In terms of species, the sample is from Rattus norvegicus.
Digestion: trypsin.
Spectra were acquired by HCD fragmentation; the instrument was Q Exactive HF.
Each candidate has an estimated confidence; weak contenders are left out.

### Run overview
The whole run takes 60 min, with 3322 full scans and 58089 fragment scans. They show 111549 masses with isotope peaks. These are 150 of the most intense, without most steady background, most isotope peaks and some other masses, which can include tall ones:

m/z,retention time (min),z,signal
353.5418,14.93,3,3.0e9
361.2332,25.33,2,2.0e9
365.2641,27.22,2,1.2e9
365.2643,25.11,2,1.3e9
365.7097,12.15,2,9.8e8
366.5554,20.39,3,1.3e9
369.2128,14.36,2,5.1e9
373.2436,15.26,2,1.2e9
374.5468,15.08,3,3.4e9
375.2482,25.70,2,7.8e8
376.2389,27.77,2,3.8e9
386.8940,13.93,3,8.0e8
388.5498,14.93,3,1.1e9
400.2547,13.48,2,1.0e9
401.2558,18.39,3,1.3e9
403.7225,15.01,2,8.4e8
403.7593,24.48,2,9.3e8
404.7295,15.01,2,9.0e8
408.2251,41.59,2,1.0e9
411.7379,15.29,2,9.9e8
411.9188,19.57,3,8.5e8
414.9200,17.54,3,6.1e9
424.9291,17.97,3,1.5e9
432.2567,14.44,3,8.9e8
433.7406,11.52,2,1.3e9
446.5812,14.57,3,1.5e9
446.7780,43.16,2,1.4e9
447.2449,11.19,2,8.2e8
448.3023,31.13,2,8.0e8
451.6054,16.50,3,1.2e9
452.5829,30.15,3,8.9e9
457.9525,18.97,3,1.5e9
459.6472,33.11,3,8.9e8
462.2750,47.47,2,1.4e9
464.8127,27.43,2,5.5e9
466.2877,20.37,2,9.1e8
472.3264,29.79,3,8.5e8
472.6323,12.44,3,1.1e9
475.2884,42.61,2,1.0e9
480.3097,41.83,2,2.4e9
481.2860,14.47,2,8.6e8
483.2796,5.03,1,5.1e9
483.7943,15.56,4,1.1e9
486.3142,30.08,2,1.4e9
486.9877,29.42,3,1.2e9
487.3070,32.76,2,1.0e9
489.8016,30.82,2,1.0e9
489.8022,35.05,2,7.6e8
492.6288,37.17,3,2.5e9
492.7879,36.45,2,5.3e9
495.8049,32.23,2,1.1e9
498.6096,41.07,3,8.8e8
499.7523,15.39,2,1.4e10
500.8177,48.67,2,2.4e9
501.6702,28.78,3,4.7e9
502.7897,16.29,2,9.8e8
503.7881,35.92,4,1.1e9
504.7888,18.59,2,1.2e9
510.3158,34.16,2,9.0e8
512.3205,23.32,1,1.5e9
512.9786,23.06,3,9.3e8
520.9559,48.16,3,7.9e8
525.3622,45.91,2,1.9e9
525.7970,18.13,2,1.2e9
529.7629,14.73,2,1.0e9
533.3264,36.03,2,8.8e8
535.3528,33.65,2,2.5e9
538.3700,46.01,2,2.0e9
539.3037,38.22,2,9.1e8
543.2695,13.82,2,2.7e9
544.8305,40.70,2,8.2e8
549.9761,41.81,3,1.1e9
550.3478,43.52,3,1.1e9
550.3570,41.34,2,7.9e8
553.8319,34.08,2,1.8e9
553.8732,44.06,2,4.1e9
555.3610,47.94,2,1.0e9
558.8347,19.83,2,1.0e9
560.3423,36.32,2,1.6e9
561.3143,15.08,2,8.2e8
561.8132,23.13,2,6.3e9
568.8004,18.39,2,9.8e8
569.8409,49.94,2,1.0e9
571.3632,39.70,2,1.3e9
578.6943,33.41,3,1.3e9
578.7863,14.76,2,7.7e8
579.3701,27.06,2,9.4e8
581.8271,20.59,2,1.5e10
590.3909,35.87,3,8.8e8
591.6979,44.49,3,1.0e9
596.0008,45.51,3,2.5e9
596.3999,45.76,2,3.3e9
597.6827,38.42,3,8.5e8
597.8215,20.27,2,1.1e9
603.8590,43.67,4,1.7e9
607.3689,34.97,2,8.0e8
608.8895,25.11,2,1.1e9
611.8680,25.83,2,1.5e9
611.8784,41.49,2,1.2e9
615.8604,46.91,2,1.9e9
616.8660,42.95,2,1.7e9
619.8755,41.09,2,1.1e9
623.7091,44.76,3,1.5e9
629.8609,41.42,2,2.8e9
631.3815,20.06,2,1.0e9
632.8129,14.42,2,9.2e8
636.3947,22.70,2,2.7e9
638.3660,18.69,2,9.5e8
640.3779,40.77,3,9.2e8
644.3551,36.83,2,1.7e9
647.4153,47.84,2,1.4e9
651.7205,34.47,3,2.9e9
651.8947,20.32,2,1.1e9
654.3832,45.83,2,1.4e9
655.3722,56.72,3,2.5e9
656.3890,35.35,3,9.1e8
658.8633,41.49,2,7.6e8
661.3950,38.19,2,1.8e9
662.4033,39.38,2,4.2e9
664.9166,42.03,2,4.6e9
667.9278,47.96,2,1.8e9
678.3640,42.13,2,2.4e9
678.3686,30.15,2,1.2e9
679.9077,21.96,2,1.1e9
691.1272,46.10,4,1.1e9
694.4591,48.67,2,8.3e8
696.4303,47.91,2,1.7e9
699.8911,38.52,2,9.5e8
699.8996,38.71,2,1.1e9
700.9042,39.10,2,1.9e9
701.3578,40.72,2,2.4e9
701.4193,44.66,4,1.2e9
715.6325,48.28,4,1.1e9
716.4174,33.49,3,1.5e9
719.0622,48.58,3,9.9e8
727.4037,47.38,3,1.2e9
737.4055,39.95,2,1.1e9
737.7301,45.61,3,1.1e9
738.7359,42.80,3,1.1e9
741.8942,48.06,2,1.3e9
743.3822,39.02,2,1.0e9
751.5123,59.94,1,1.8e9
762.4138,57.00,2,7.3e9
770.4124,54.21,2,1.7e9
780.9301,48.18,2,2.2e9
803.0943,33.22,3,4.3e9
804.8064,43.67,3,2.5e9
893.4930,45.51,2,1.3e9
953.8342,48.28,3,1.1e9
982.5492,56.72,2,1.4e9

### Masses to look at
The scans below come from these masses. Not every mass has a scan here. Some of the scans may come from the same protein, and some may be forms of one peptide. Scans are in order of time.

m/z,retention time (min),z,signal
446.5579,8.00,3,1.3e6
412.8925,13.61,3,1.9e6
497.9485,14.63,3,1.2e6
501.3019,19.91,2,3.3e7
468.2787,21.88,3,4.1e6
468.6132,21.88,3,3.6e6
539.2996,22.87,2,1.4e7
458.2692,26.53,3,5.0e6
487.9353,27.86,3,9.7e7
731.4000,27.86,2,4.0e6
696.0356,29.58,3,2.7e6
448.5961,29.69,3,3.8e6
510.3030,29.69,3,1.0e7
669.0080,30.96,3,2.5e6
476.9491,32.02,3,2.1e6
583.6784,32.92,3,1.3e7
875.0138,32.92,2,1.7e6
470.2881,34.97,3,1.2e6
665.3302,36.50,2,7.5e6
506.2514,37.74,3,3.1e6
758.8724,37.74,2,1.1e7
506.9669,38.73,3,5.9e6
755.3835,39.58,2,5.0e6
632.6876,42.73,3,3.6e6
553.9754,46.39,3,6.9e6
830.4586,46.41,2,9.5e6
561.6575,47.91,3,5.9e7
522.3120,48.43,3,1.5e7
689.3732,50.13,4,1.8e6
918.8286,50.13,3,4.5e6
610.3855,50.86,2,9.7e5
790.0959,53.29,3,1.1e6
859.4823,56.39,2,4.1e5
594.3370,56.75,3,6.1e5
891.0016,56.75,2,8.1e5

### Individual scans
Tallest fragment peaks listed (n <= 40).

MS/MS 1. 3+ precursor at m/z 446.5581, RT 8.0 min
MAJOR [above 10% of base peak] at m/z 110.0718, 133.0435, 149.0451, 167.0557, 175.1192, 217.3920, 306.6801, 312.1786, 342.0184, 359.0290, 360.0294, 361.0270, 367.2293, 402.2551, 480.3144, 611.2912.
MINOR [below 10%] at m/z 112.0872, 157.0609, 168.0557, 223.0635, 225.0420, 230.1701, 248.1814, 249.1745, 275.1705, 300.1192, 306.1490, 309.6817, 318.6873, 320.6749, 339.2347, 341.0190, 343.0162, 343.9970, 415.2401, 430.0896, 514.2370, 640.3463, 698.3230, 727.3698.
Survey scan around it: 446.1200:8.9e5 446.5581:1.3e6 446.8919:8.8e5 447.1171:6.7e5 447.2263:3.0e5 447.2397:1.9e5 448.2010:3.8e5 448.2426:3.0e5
Peak annotations: imm(H) = 110.07; imm(R-NH3) = 112.09; imm(C(cam)) = 133.04; y1 = 175.12; whole tag = 230.17; int(PSD) = 300.12; y5²⁺ = 306.15; y2 = 312.18; b3²⁺ = 320.67; a1 = 339.23; b1 = 367.23; b2 = 480.31; y4 = 514.24; y5 = 611.29; b3 = 640.35; y6 = 698.32
Putative peptide: (+229.16)-HLC(+57.02)SPSDHR (near certain, 99%)
Source protein: Serine and arginine rich splicing factor 12 (Srsf12, A0A8I6A854)

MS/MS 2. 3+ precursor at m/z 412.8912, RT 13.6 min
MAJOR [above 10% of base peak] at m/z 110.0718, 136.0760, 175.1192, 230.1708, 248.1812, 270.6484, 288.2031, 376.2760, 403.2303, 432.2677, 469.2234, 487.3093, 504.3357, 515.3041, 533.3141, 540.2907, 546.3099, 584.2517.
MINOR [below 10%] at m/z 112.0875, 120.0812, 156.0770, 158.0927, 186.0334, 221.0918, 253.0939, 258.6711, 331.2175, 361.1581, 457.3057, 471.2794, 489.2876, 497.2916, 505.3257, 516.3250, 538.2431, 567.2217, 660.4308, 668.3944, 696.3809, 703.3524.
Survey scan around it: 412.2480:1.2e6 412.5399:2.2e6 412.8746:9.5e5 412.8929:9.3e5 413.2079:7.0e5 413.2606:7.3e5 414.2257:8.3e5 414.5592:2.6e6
Peak annotations: imm(H) = 110.07; imm(R-NH3) = 112.09; imm(Y) = 136.08; y1-NH3 = 158.09; y1 = 175.12; whole tag = 230.17; int(HD) = 253.09; y4²⁺ = 270.65; y2 = 288.20; b1 = 331.22; y3 = 403.23; b2 = 432.27; b3-H2O = 515.30; b3 = 533.31; y4 = 540.29; b4 = 696.38; y5 = 703.35
Putative peptide: (+229.16)-TTTYHDLR as its M+1 isotope (near certain, 99%)
Source protein: Spen family transcriptional repressor (Spen, F1M816)

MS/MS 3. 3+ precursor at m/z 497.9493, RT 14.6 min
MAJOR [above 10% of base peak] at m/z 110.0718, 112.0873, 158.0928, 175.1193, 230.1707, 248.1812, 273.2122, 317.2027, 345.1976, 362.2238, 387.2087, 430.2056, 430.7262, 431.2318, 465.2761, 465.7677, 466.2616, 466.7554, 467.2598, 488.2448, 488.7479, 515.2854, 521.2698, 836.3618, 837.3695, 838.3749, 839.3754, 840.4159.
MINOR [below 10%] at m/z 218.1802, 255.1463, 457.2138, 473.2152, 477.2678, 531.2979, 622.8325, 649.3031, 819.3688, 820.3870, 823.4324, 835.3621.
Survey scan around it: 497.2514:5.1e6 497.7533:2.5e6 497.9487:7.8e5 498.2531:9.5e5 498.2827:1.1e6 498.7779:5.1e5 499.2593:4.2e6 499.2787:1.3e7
Peak annotations: -
Putative peptide: no reliable match

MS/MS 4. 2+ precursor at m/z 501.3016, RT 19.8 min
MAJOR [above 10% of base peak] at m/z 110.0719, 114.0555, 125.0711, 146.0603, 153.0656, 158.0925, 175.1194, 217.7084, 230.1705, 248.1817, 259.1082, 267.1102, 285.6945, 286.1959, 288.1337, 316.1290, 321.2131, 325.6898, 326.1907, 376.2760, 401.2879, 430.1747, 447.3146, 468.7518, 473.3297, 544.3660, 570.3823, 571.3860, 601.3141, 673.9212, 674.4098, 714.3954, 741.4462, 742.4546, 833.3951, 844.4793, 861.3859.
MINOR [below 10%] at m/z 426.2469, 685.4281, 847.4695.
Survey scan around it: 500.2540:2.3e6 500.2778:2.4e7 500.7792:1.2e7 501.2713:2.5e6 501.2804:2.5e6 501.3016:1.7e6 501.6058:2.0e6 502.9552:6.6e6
Peak annotations: y1-NH3 = 158.09; y1 = 175.12; whole tag = 230.17; y3 = 401.29; b4 = 601.31; b5 = 714.40
Putative peptide: (+229.16)-GGQELIR (long shot, 30%); else (+229.16)-NGEALIR (long shot, 15%); else something else (toss-up, 55%)
More than one peptide fits the precursor and some of the fragments.

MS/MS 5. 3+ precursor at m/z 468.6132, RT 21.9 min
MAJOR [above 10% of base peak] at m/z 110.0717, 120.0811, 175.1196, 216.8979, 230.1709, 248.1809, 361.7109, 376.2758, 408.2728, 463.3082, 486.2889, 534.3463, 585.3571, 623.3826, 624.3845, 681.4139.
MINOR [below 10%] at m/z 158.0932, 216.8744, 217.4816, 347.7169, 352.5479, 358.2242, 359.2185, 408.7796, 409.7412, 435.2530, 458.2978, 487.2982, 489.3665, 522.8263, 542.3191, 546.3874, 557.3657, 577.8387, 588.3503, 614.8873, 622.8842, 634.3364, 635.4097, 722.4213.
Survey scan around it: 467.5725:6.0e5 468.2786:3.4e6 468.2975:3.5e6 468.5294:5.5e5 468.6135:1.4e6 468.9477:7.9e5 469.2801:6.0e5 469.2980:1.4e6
Peak annotations: imm(H) = 110.07; imm(F) = 120.08; whole tag = 230.17; b5²⁺ = 361.71; y1 = 376.28; y5²⁺ = 409.74; a3 = 458.30; y2 = 463.31; b3 = 486.29; y3 = 534.35; a4 = 557.37; b4 = 585.36; y4 = 681.41; b5 = 722.42
Putative peptide: (+229.16)-QGAVHFASK(+229.16) as its M+1 isotope (near certain, 99%)
Source protein: WD repeat domain 11 (Wdr11, A0A8I6ACB1)

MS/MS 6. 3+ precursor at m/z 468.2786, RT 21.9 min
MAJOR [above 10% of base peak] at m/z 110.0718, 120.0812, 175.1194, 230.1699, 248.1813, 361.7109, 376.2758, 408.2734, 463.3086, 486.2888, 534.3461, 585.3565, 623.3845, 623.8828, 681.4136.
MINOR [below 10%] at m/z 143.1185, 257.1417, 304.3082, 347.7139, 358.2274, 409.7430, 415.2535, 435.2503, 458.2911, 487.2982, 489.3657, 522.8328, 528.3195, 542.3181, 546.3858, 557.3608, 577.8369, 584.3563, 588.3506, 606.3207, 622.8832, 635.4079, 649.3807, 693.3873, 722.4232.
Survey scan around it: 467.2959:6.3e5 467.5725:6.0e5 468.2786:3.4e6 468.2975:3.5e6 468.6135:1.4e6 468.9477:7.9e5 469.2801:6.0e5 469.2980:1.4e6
Peak annotations: imm(H) = 110.07; imm(F) = 120.08; whole tag = 230.17; b1 = 358.23; b5²⁺ = 361.71; y1 = 376.28; y5²⁺ = 409.74; b2 = 415.25; b6²⁺ = 435.25; a3 = 458.29; y2 = 463.31; b3 = 486.29; y3 = 534.35; a4 = 557.36; b4 = 585.36; y4 = 681.41; b5 = 722.42
Putative peptide: (+229.16)-QGAVHFASK(+229.16) (near certain, 99%)
Source protein: WD repeat domain 11 (Wdr11, A0A8I6ACB1)

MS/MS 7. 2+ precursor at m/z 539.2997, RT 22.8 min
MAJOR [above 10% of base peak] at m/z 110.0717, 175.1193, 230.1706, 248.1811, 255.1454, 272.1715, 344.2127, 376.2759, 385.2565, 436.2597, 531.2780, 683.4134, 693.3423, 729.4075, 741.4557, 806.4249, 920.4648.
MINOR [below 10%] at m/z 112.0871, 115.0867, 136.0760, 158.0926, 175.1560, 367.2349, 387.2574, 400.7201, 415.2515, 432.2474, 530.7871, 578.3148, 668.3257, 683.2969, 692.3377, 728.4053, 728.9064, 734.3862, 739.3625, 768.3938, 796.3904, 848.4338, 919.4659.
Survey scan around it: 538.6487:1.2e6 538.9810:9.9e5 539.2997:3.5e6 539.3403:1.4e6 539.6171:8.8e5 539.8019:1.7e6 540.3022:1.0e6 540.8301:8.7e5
Peak annotations: imm(R-NH3) = 112.09; imm(Y) = 136.08; y1-NH3 = 158.09; y1 = 175.12; whole tag = 230.17; y2-NH3 = 255.15; y2 = 272.17; b1 = 344.21; y3 = 385.26; a2 = 387.26; b2 = 415.25; prec-NH3²⁺ = 530.79; b3 = 578.31; b4 = 693.34; y6 = 734.39; b5 = 806.42
Putative peptide: (+229.16)-NAYDIPR (near certain, 99%)
Source protein: Integrator complex subunit 6 (Ints6, A0A8I6AP01)

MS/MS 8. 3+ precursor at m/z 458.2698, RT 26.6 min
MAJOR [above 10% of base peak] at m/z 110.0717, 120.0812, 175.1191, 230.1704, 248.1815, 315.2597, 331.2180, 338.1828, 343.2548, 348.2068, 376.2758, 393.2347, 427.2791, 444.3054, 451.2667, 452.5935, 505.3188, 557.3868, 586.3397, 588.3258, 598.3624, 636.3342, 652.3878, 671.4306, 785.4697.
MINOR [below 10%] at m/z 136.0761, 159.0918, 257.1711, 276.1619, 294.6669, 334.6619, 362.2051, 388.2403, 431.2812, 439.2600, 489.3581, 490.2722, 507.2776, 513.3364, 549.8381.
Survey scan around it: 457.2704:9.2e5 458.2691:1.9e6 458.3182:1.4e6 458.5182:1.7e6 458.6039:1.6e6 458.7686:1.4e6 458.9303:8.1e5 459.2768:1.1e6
Peak annotations: imm(H) = 110.07; imm(Y) = 136.08; y1 = 175.12; whole tag = 230.17; y4²⁺ = 294.67; b1 = 331.22; y2 = 338.18; b2 = 444.31; y3 = 451.27; prec-NH3³⁺ = 452.59; b3 = 557.39; y4 = 588.33; b4 = 671.43; b5 = 785.47
Putative peptide: (+229.16)-TILNNHIYR (near certain, 99%)
Source protein: Protein O-glucosyltransferase 3 (Poglut3, Q566E5)

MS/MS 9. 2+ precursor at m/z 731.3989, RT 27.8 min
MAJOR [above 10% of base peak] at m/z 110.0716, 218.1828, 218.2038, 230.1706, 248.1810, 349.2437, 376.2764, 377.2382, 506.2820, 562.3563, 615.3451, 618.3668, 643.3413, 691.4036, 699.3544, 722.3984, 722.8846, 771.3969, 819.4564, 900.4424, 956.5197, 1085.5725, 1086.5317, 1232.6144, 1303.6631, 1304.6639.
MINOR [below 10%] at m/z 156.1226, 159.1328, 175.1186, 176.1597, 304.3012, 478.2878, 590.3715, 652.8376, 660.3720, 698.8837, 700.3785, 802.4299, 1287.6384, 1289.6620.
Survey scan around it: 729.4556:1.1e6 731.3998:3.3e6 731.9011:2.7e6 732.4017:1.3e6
Peak annotations: imm(H) = 110.07; whole tag = 230.17; a1 = 349.24; y1 = 376.28; b1 = 377.24; a2 = 478.29; b2 = 506.28; y2 = 562.36; a3 = 615.35; b3 = 643.34; y3 = 691.40; prec-H2O²⁺ = 722.40; prec-NH3²⁺ = 722.88; b4 = 771.40; y4-NH3 = 802.43; y4 = 819.46; b5 = 900.44; y5 = 956.52; y6 = 1085.57; b6 = 1086.53
Putative peptide: (+229.16)-FEHQEWK(+229.16) (near certain, 99%)
Source protein: Signal recognition particle subunit SRP68 (Srp68, A0A8I6G2B2)

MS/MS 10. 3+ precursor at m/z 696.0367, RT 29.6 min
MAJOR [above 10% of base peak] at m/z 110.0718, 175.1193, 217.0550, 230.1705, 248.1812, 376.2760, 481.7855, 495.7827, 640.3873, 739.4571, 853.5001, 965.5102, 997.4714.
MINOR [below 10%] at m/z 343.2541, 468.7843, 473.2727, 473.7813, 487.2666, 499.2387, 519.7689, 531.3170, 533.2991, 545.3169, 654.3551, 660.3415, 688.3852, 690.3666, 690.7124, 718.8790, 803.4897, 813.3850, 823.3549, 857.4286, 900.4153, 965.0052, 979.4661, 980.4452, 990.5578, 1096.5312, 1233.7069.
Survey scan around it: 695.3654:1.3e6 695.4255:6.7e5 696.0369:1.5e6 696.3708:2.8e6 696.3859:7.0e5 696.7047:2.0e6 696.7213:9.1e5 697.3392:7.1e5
Peak annotations: imm(H) = 110.07; y1 = 175.12; whole tag = 230.17; b1 = 343.25; b7-NH3²⁺ = 487.27; b7²⁺ = 495.78; y10²⁺ = 499.24; b8²⁺ = 545.32; b4 = 640.39; b5 = 739.46; y8 = 813.39; b6 = 853.50; y9 = 900.42; y10-H2O = 979.47; y10-NH3 = 980.45; b7 = 990.56; y10 = 997.47; y11 = 1096.53
Putative peptide: (+229.16)-LPAEVNHVPSGPSNPADR (near certain, 99%)
Source protein: Spen family transcriptional repressor (Spen, F1M816)

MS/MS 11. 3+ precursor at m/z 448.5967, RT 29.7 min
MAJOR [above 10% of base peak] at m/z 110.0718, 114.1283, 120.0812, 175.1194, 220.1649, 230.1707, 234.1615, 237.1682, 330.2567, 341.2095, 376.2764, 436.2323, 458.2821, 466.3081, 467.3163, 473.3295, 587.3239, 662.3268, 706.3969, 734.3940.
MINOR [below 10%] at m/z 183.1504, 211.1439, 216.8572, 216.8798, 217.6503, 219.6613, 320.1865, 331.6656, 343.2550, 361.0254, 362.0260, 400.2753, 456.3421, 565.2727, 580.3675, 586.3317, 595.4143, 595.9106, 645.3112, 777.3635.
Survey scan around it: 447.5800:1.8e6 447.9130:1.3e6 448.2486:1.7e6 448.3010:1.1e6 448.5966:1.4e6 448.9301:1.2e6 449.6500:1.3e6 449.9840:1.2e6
Peak annotations: imm(H) = 110.07; imm(F) = 120.08; whole tag = 230.17; y2²⁺ = 237.17; b1 = 343.26; y1 = 376.28; b5²⁺ = 436.23; b2 = 458.28; y2 = 473.33; b3 = 587.32; a4 = 706.40; b4 = 734.39
Putative peptide: (+229.16)-IDEFHPK(+229.16) (near certain, 99%)
Source protein: Spen family transcriptional repressor (Spen, F1M816)

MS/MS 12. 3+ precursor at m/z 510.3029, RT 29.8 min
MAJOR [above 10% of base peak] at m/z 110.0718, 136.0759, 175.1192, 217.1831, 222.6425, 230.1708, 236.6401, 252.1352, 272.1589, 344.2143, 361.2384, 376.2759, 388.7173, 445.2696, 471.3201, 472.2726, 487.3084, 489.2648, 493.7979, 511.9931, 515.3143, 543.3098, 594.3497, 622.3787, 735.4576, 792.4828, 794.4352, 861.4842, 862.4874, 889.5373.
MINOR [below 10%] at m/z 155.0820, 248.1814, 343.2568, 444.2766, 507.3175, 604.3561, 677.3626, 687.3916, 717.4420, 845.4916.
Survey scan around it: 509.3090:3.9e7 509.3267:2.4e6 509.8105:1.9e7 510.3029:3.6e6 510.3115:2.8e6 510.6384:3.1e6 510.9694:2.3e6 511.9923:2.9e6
Peak annotations: imm(Y) = 136.08; int(PG) = 155.08; whole tag = 230.17; int(PPG) = 252.14; b1 = 344.21; y1 = 376.28; a2 = 444.28; y6²⁺ = 445.27; b2 = 472.27; y7²⁺ = 493.80; a3 = 515.31; b3 = 543.31; y3 = 622.38; y4-H2O = 717.44; y4 = 735.46; y5 = 792.48; b6 = 794.44; y6 = 889.54
Putative peptide: (+229.16)-NQAPPGLYT(-18.01)K(+229.16) (very likely, 90%)
Source protein: Argininosuccinate synthase (Ass1, P09034)

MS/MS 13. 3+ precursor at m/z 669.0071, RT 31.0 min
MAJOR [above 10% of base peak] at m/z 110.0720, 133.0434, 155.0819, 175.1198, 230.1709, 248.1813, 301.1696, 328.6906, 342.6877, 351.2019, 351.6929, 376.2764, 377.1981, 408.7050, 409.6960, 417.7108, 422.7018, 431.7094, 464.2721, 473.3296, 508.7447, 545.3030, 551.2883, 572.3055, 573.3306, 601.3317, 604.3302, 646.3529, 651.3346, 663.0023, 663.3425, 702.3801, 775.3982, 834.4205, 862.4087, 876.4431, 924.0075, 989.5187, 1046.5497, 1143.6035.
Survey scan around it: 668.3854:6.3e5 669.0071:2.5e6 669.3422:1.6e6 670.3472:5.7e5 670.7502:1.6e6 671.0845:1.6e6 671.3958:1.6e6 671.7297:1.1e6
Peak annotations: imm(H) = 110.07; imm(C(cam)) = 133.04; int(PG) = 155.08; y1 = 175.12; whole tag = 230.17; b3²⁺ = 301.17; b4-H2O²⁺ = 342.69; b4²⁺ = 351.69; b5-H2O²⁺ = 422.70; b5²⁺ = 431.71; b2 = 464.27; b7²⁺ = 508.74; y5 = 545.30; y11²⁺ = 572.31; a3 = 573.33; b3 = 601.33; y6 = 646.35; prec-H2O³⁺ = 663.00; prec-H2O³⁺+i = 663.34; b4 = 702.38; y7 = 775.40; a5 = 834.42; b5 = 862.41; y8 = 876.44; y10 = 1046.55; y11 = 1143.60
Putative peptide: (+229.16)-SFHTC(+57.02)PGLTETGLAER (near certain, 99%)
Source protein: Carbohydrate sulfotransferase 1 (Chst1, Q5RJQ0)

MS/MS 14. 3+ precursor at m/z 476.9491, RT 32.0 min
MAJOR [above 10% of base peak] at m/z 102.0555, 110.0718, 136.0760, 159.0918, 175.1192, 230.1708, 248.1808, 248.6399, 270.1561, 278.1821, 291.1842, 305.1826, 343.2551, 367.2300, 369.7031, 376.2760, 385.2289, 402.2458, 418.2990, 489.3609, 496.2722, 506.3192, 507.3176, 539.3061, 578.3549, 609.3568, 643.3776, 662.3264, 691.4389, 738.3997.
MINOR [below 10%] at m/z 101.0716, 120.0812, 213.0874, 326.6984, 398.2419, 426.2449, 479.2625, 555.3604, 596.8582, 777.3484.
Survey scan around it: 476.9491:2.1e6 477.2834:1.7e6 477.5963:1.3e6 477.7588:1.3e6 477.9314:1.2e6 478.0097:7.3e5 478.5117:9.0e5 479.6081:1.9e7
Peak annotations: imm(E) = 102.06; imm(H) = 110.07; whole tag = 230.17; b2²⁺ = 248.64; b3²⁺ = 305.18; b1 = 367.23; b4²⁺ = 369.70; y1 = 376.28; b5²⁺ = 426.24; b2 = 496.27; y2 = 507.32; y3 = 578.35; b3 = 609.36; y4 = 691.44; b4 = 738.40
Putative peptide: (+229.16)-HEIELAMK(+229.16) (near certain, 99%)
Source protein: RUN and FYVE domain containing 2 (Rufy2, A0A0G2K4D6)

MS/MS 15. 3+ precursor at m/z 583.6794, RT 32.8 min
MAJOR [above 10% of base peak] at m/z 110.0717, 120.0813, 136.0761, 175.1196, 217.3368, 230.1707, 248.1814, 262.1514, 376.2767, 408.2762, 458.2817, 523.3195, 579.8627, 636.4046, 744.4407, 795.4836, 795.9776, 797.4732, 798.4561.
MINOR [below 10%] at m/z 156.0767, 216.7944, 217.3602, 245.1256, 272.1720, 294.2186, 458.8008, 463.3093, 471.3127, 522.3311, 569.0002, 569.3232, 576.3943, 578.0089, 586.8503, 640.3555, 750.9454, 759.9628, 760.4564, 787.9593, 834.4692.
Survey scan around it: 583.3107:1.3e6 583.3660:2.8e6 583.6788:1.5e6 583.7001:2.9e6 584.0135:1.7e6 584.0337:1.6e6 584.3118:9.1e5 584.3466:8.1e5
Peak annotations: y1 = 175.12; whole tag = 230.17; y2-NH3 = 245.13; y2 = 262.15; b1²⁺ = 294.22; b4²⁺ = 458.80; b5²⁺ = 523.32; prec-NH3³⁺ = 578.01; b6²⁺ = 579.86; b7²⁺ = 636.40; b9²⁺ = 744.44; b10²⁺ = 787.96
Putative peptide: (+229.16)-K(+229.16)VTEELLTDSR (near certain, 99%)
Source protein: Signal recognition particle subunit SRP68 (Srp68, A0A8I6G2B2)

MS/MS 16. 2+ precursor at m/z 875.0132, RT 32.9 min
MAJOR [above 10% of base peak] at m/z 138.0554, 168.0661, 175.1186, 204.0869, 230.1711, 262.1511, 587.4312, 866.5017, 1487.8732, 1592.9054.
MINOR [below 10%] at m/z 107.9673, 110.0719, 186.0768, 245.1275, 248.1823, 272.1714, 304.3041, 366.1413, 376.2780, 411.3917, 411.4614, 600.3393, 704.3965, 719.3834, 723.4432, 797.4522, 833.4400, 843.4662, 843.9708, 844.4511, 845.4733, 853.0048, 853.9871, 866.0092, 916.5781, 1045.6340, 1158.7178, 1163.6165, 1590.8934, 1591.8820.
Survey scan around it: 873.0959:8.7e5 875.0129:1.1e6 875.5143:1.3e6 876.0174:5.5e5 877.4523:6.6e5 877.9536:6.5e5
Peak annotations: y1 = 175.12; whole tag = 230.17; y2-NH3 = 245.13; y2 = 262.15; b1 = 587.43; y6 = 704.40; y7 = 833.44; prec-H2O²⁺ = 866.01; prec-NH3²⁺ = 866.50; b5 = 1045.63; b6 = 1158.72; b9 = 1487.87
Putative peptide: (+229.16)-K(+229.16)VTEELLTDSR (near certain, 99%)
Source protein: Signal recognition particle subunit SRP68 (Srp68, A0A8I6G2B2)

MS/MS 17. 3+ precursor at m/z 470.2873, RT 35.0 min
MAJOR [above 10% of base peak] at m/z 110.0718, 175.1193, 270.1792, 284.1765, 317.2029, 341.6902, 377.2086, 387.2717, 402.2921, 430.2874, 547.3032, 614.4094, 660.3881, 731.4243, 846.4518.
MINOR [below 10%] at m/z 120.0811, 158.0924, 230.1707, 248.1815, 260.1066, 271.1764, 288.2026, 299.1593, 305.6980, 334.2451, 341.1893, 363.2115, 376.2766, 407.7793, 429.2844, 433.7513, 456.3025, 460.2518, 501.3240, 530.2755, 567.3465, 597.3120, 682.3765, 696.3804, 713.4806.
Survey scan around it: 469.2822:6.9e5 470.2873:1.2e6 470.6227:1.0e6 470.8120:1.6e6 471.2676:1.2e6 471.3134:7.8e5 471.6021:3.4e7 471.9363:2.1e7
Peak annotations: imm(H) = 110.07; y1-NH3 = 158.09; y1 = 175.12; whole tag = 230.17; y5²⁺ = 299.16; b1 = 317.20; y4 = 460.25; b3 = 501.32; y5 = 597.31; b4 = 614.41; y6 = 696.38; b5 = 713.48
Putative peptide: (+229.16)-SALLVVHAVDR (near certain, 98%)
Source protein: Phosphatidylinositol-3,5-bisphosphate 3-phosphatase MTMR3 (Mtmr3, Q5PQT2)

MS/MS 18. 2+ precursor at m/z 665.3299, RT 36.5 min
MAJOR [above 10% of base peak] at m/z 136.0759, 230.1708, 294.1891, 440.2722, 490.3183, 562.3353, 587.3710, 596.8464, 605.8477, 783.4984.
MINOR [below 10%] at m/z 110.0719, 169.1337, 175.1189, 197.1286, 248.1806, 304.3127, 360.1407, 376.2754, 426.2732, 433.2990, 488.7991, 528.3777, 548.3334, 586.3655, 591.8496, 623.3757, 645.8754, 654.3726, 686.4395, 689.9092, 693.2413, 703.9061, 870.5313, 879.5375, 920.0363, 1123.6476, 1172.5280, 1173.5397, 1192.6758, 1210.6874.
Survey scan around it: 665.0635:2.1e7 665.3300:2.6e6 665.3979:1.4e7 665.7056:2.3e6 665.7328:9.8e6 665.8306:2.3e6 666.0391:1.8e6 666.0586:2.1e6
Peak annotations: imm(Y) = 136.08; y1 = 175.12; whole tag = 230.17
Putative peptide: (+229.16)-LYC(+57.02)YYYR (toss-up, 60%); else something else (toss-up, 40%)
Source protein: Protein O-glucosyltransferase 3 (Poglut3, Q566E5), if the peptide is right
Probable second peptide in the scan: (+229.16)-K(+229.16)YEPFSPVPGGK(+229.16), 3+, precursor 665.06. Ions: y1 = 376.28; y2 = 433.30; y3 = 490.32; y4 = 587.37; y5 = 686.44; b3 = 879.54; b5 = 1123.65; b6 = 1210.69

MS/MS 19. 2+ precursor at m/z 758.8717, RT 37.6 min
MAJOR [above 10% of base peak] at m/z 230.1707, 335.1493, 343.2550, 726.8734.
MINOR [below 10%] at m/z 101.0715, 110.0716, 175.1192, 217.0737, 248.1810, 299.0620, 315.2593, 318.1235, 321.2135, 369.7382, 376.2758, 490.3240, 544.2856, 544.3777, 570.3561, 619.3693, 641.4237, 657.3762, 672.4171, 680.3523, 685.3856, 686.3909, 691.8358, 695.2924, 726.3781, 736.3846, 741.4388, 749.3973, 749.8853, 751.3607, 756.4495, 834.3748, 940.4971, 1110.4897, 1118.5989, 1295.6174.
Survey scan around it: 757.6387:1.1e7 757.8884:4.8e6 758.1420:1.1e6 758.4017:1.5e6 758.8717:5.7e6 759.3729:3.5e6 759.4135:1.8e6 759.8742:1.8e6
Peak annotations: y1 = 175.12; whole tag = 230.17; a1 = 315.26; y2-NH3 = 318.12; y2 = 335.15; b1 = 343.26; b2 = 490.32; b3 = 619.37; prec-CH4SO²⁺ = 726.87; y7-CH4SO = 834.37; y9-CH4SO = 1110.49; b8-CH4SO = 1118.60
Putative peptide: (+229.16)-LFESM(+15.99)LSEC(+57.02)R (very likely, 90%)
Source protein: Signal recognition particle subunit SRP68 (Srp68, A0A8I6G2B2)

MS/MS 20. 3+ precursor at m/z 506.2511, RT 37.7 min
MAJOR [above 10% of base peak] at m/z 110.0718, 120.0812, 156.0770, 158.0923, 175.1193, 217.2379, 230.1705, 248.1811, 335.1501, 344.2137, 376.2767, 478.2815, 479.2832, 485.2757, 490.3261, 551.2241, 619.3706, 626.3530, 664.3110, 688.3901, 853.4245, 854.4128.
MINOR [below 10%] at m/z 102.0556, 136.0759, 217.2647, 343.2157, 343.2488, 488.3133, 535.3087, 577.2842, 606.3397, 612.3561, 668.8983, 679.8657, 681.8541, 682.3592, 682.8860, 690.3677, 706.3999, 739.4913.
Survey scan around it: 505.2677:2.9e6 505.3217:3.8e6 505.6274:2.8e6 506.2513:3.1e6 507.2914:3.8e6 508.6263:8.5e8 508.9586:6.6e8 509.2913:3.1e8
Same neutral mass as scan 19, at another charge and at about the same time. The peaks in common include scan 19's b2, b3, y1 and y2.
Peak annotations: imm(E) = 102.06; imm(F) = 120.08; y1-NH3 = 158.09; y1 = 175.12; whole tag = 230.17; y2 = 335.15; b2 = 490.33; y4 = 551.22; b3 = 619.37; y5 = 664.31; b4-H2O = 688.39; b4 = 706.40; b5 = 853.42
Putative peptide: (+229.16)-LFESM(+15.99)LSEC(+57.02)R (near certain, 99%)
Source protein: Signal recognition particle subunit SRP68 (Srp68, A0A8I6G2B2)

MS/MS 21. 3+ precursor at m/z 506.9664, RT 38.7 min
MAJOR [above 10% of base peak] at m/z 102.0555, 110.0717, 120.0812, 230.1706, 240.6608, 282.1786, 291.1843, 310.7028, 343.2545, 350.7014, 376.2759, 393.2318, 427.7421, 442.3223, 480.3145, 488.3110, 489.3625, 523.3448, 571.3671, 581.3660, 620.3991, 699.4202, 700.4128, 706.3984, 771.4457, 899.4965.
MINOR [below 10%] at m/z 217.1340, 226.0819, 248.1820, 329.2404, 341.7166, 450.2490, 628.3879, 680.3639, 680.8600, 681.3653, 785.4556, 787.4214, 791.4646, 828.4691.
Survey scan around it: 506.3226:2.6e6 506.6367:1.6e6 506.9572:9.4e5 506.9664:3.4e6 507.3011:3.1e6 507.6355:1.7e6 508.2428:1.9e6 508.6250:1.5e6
Peak annotations: imm(H) = 110.07; imm(F) = 120.08; whole tag = 230.17; b2²⁺ = 240.66; b3-H2O²⁺ = 282.18; b3²⁺ = 291.18; y3²⁺ = 310.70; b1 = 343.25; y1 = 376.28; b5²⁺ = 393.23; b6²⁺ = 450.25; b2 = 480.31; y2 = 523.34; b3 = 581.37; y3 = 620.40; b5 = 785.46; y5 = 791.46; b6 = 899.50
Putative peptide: (+229.16)-LHTFGNPFK(+229.16) (near certain, 99%)
Source protein: Integrator complex subunit 6 (Ints6, A0A8I6AP01)

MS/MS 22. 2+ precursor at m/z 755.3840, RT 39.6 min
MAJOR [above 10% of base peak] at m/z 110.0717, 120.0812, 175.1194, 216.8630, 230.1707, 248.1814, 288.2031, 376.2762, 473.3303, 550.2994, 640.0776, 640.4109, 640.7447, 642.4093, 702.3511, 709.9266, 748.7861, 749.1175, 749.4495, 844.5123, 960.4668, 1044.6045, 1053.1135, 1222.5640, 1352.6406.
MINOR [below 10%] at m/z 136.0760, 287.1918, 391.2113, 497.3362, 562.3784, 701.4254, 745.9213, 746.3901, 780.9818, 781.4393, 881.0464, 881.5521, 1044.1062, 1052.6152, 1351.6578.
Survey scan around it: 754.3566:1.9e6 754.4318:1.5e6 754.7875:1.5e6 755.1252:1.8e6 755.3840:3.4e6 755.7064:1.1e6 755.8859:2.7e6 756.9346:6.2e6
Peak annotations: imm(F) = 120.08; y1 = 175.12; whole tag = 230.17; b1 = 287.19; y2 = 288.20; y4 = 550.30; b7 = 960.47; b9 = 1222.56
Putative peptide: (+229.16)-GPITSC(+57.02)DFDLR (near certain, 99%)
Source protein: Dedicator of cytokinesis 8 (Dock8, A0A8I6A829)

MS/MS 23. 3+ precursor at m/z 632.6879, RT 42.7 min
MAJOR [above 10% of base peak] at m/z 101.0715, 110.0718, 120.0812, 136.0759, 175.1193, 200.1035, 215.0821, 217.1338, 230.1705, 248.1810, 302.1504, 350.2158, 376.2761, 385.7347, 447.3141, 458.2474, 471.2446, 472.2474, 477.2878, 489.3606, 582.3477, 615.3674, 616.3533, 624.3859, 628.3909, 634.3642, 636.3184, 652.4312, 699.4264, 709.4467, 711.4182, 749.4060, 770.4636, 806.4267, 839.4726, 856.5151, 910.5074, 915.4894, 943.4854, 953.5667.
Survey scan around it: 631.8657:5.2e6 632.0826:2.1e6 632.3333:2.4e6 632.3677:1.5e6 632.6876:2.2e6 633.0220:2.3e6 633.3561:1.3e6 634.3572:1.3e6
Peak annotations: imm(H) = 110.07; imm(F) = 120.08; imm(Y) = 136.08; whole tag = 230.17; int(PFG) = 302.15; y1 = 376.28; b6²⁺ = 472.25; y6²⁺ = 477.29; y2 = 489.36; b3 = 636.32; y3 = 652.43; y4 = 709.45; b4 = 749.41; b5 = 806.43; y5 = 856.52; a6 = 915.49; b6 = 943.49; y6 = 953.57
Putative peptide: (+229.16)-YNELGHPFGYLK(+229.16) (near certain, 99%)
Source protein: Integrator complex subunit 6 (Ints6, A0A8I6AP01)

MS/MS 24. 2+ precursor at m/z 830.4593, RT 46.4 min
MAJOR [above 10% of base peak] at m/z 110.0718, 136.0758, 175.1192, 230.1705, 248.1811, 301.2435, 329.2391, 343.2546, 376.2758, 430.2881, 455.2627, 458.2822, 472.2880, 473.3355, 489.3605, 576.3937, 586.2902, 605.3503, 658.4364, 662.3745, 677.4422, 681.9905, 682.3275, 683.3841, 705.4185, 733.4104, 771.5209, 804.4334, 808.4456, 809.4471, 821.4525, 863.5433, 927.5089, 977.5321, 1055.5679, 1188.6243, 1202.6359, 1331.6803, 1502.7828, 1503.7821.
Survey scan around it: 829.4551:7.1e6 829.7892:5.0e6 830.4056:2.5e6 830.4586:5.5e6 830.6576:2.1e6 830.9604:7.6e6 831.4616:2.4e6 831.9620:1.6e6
Peak annotations: y1 = 175.12; whole tag = 230.17; a1 = 301.24; b1 = 329.24; a2 = 430.29; y4-NH3 = 455.26; b2 = 458.28; y4 = 472.29; b3 = 605.35; b4 = 662.37; y6 = 683.38; a5 = 705.42; b5 = 733.41; prec-H2O²⁺ = 821.45; y8 = 927.51; b7 = 977.53; y10 = 1055.57; b9 = 1188.62; y11 = 1202.64; y12 = 1331.68
Putative peptide: (+229.16)-VEFGAPFPNPTVR (near certain, 99%)
Source protein: Insulin receptor substrate 4 (AABR07040887.1, A0ABK0LYC9)

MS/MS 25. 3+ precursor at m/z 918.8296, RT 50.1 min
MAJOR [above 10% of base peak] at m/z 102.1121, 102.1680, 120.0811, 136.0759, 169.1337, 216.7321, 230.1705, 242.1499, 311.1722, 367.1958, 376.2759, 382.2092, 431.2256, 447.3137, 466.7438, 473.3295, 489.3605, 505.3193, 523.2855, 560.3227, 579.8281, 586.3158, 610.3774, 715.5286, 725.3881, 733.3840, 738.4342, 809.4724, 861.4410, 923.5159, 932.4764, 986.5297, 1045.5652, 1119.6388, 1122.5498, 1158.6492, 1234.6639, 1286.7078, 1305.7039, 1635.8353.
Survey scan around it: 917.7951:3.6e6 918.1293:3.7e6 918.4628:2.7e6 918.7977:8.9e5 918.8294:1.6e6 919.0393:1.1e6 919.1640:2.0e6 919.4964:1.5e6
Peak annotations: imm(F) = 120.08; imm(Y) = 136.08; whole tag = 230.17; int(LQ) = 242.15; int(PVN) = 311.17; y1 = 376.28; int(PVNA) = 382.21; y2 = 447.31; y8²⁺ = 560.32; b3 = 586.32; y3 = 610.38; b4 = 733.38; y4 = 738.43; y5 = 809.47; b5 = 861.44; y6 = 923.52; b6 = 932.48; b7 = 1045.57; y8 = 1119.64; b8 = 1158.65; y9 = 1234.66; b9 = 1286.71; y10 = 1305.70; b12 = 1635.84
Putative peptide: (+229.16)-NNQFQALLQYADPVNAQYAK(+229.16) (near certain, 99%)
Source protein: Polypyrimidine tract-binding protein 3 (Rod1, A6KDW5)

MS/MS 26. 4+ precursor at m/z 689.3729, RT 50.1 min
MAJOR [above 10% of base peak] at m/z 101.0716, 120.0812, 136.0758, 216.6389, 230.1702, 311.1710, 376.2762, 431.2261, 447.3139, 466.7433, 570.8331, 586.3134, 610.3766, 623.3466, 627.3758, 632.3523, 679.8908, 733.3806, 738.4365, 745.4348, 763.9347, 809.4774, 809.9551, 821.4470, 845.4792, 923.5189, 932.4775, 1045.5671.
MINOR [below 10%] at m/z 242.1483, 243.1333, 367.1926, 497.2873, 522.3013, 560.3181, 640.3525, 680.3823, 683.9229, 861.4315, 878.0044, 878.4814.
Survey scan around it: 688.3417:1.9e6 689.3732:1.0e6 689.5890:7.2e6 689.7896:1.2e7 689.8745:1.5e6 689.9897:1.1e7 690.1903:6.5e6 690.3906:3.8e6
The same neutral mass as scan 25, at another charge and at about the same time. The peaks in common include that scan's b7, y1, y2, y3, y4, y5, y6 and y8²⁺.
Peak annotations: imm(Q) = 101.07; imm(F) = 120.08; imm(Y) = 136.08; whole tag = 230.17; int(PVN) = 311.17; y1 = 376.28; y2 = 447.31; y8²⁺ = 560.32; b3 = 586.31; y3 = 610.38; b4 = 733.38; y4 = 738.44; y5 = 809.48; b5 = 861.43; y6 = 923.52; b6 = 932.48; b7 = 1045.57
Putative peptide: (+229.16)-NNQFQALLQYADPVNAQYAK(+229.16) (near certain, 99%)
Source protein: Polypyrimidine tract-binding protein 3 (Rod1, A6KDW5)

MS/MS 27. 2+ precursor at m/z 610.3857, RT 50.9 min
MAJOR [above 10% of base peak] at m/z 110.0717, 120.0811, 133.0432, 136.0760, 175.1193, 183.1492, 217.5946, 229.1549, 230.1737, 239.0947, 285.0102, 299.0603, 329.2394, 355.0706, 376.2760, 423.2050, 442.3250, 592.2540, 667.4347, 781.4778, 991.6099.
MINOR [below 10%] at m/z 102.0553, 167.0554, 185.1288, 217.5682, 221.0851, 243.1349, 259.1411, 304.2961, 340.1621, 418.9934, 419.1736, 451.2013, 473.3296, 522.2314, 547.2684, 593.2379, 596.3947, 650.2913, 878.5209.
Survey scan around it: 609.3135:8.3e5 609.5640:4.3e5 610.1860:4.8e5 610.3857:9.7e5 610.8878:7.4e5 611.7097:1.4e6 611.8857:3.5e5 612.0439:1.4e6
Peak annotations: y2 = 229.15; b1 = 329.24; int(PGAN) = 340.16; b2 = 442.33; b4 = 596.39; b5 = 667.43; b6 = 781.48; b7 = 878.52; b8 = 991.61
Putative peptide: (+229.16)-VIPGANPIPL (near certain, 99%)
Source protein: Insulin receptor substrate 4 (AABR07040887.1, A0ABK0LYC9)

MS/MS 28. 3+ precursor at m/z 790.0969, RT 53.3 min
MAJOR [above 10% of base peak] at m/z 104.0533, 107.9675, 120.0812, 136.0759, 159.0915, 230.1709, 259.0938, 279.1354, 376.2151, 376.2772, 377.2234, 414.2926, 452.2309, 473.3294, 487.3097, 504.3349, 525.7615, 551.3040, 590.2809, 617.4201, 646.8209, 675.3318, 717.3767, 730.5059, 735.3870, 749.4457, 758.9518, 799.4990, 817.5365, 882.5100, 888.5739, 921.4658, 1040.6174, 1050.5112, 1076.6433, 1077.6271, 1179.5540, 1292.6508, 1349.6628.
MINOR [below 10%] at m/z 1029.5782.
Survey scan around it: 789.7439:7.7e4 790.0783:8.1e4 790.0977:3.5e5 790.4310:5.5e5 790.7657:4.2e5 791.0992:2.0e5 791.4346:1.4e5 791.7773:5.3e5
Peak annotations: imm(M) = 104.05; imm(F) = 120.08; imm(W) = 159.09; whole tag = 230.17; int(EE) = 259.09; y1 = 376.28; y2-NH3 = 487.31; y2 = 504.33; b3 = 551.30; y3 = 617.42; b5-H2O = 717.38; y4 = 730.51; b5 = 735.39; y5 = 817.54; y6 = 888.57; b6 = 921.47; b7 = 1050.51; y8 = 1076.64; b8 = 1179.55; b9 = 1292.65; b10 = 1349.66
Putative peptide: (+229.16)-SSFPSWEELGMASLIQK(+229.16) (near certain, 99%)
Source protein: CST complex subunit CTC1 (Ctc1, A0A8I6AE77)

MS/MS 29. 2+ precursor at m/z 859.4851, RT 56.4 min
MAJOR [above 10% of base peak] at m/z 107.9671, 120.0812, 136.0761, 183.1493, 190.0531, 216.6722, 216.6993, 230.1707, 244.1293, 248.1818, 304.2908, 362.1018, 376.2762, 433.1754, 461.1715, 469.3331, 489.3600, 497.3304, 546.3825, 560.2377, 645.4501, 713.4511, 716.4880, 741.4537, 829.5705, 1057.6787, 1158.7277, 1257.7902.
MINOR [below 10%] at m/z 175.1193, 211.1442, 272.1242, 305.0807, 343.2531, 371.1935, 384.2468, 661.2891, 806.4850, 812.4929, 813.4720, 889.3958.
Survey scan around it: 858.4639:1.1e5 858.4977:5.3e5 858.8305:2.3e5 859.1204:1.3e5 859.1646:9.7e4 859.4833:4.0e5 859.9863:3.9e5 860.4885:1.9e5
Peak annotations: b1 = 190.05; whole tag = 230.17; int(DGV) = 272.12; b2 = 305.08; b3 = 362.10; int(DGVV) = 371.19; y1 = 376.28; a4 = 433.18; b4 = 461.17; y2 = 489.36; y3 = 546.38; b5 = 560.24; y4 = 645.45; b6 = 661.29; y5 = 716.49; y6 = 829.57; b8 = 889.40; y8 = 1057.68; y9 = 1158.73; y10 = 1257.79
Putative peptide: (+42.01)-M(+15.99)DGVVTDLIAVGLK(+229.16) (near certain, 99%)
Source protein: Polypyrimidine tract-binding protein 3 (Rod1, A6KDW5)

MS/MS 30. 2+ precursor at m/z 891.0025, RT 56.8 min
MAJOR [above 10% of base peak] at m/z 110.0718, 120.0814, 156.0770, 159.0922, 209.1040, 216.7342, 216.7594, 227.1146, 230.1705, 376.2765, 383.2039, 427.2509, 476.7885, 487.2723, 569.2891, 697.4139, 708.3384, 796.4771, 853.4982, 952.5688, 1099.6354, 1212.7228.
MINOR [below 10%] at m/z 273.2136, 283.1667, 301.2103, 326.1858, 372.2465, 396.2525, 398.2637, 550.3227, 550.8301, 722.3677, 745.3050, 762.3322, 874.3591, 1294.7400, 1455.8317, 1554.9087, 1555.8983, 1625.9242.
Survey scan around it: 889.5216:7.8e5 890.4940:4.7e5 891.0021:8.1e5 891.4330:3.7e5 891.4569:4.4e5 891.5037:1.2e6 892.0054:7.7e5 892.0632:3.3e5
Peak annotations: imm(H) = 110.07; imm(F) = 120.08; y1 = 156.08; imm(W) = 159.09; y2-H2O = 209.10; y2 = 227.11; whole tag = 230.17; a1 = 273.21; b1 = 301.21; y3 = 326.19; b2 = 372.25; y4 = 383.20; b3 = 487.27; y5 = 569.29; b5 = 697.41; b6 = 796.48; b7 = 853.50; b8 = 952.57; b9 = 1099.64; b10 = 1212.72; y12 = 1294.74; b12 = 1455.83; b13 = 1554.91; b14 = 1625.92
Putative peptide: (+229.16)-AADPLVGVFLWGVAH (near certain, 99%)
Source protein: Phosphatidylinositol 5-phosphate 4-kinase type-2 gamma (Pip4k2c, O88370)

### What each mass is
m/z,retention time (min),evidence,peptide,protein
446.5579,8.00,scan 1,(+229.16)-HLC(+57.02)SPSDHR,Srsf12
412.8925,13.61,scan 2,(+229.16)-TTTYHDLR as its M+1 isotope,Spen
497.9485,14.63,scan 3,unlabelled,-
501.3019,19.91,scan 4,(+229.16)-GGQELIR (only a guess),-
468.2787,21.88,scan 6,(+229.16)-QGAVHFASK(+229.16),Wdr11
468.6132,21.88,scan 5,(+229.16)-QGAVHFASK(+229.16) as its M+1 isotope,Wdr11
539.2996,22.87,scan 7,(+229.16)-NAYDIPR,Ints6
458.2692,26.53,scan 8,(+229.16)-TILNNHIYR,Poglut3
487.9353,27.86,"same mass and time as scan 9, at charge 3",(+229.16)-FEHQEWK(+229.16),Srp68
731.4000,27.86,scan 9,(+229.16)-FEHQEWK(+229.16),Srp68
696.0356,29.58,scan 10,(+229.16)-LPAEVNHVPSGPSNPADR,Spen
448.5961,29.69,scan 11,(+229.16)-IDEFHPK(+229.16),Spen
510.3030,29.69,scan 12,(+229.16)-NQAPPGLYT(-18.01)K(+229.16),Ass1
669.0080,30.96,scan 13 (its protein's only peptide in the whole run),(+229.16)-SFHTC(+57.02)PGLTETGLAER,Chst1 (rests on one peptide)
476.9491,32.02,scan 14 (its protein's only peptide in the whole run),(+229.16)-HEIELAMK(+229.16),Rufy2 (rests on one peptide)
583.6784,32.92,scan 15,(+229.16)-K(+229.16)VTEELLTDSR,Srp68
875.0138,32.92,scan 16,(+229.16)-K(+229.16)VTEELLTDSR,Srp68
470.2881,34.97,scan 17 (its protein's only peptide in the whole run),(+229.16)-SALLVVHAVDR,Mtmr3 (rests on one peptide)
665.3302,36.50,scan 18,(+229.16)-LYC(+57.02)YYYR (uncertain),"Poglut3, if the peptide is right"
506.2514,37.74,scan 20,(+229.16)-LFESM(+15.99)LSEC(+57.02)R,Srp68
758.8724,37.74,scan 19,(+229.16)-LFESM(+15.99)LSEC(+57.02)R,Srp68
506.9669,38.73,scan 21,(+229.16)-LHTFGNPFK(+229.16),Ints6
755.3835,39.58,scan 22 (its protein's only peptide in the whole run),(+229.16)-GPITSC(+57.02)DFDLR,Dock8 (rests on one peptide)
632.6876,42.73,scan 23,(+229.16)-YNELGHPFGYLK(+229.16),Ints6
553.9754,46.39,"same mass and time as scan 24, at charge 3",(+229.16)-VEFGAPFPNPTVR,Insulin receptor substrate 4 (A0ABK0LYC9)
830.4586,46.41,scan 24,(+229.16)-VEFGAPFPNPTVR,Insulin receptor substrate 4 (A0ABK0LYC9)
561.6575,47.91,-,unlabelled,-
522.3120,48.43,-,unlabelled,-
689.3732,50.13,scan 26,(+229.16)-NNQFQALLQYADPVNAQYAK(+229.16),Rod1
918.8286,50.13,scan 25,(+229.16)-NNQFQALLQYADPVNAQYAK(+229.16),Rod1
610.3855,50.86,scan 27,(+229.16)-VIPGANPIPL,Insulin receptor substrate 4 (A0ABK0LYC9)
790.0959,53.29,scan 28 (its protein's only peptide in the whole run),(+229.16)-SSFPSWEELGMASLIQK(+229.16),Ctc1 (rests on one peptide)
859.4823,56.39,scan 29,(+42.01)-M(+15.99)DGVVTDLIAVGLK(+229.16),Rod1
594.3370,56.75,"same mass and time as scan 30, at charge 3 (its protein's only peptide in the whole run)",(+229.16)-AADPLVGVFLWGVAH,Pip4k2c (rests on one peptide)
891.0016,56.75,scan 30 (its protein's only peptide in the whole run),(+229.16)-AADPLVGVFLWGVAH,Pip4k2c (rests on one peptide)

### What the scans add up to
- Scans 2, 10 and 11: 3 peptides of Spen family transcriptional repressor (Spen, F1M816). These scans cover residues 542-548, 561-568 and 3070-3087 of its 3744 residues.
- Scans 7, 21 and 23: 3 peptides of Integrator complex subunit 6 (Ints6, A0A8I6AP01). These scans cover residues 358-369, 542-548 and 611-619 of its 883 residues.
- Scans 9, 15, 16, 19 and 20: 3 peptides of Signal recognition particle subunit SRP68 (Srp68, A0A8I6G2B2). These scans cover residues 179-189, 266-272 and 403-412 of its 693 residues.
- Scans 24 and 27: 2 peptides of Insulin receptor substrate 4 (AABR07040887.1, A0ABK0LYC9). These scans cover residues 891-903 and 910-919 of its 1177 residues.
- Scans 25, 26 and 29: 2 peptides of Polypyrimidine tract-binding protein 3 (Rod1, A6KDW5). These scans cover residues 1-14 and 219-238 of its 528 residues.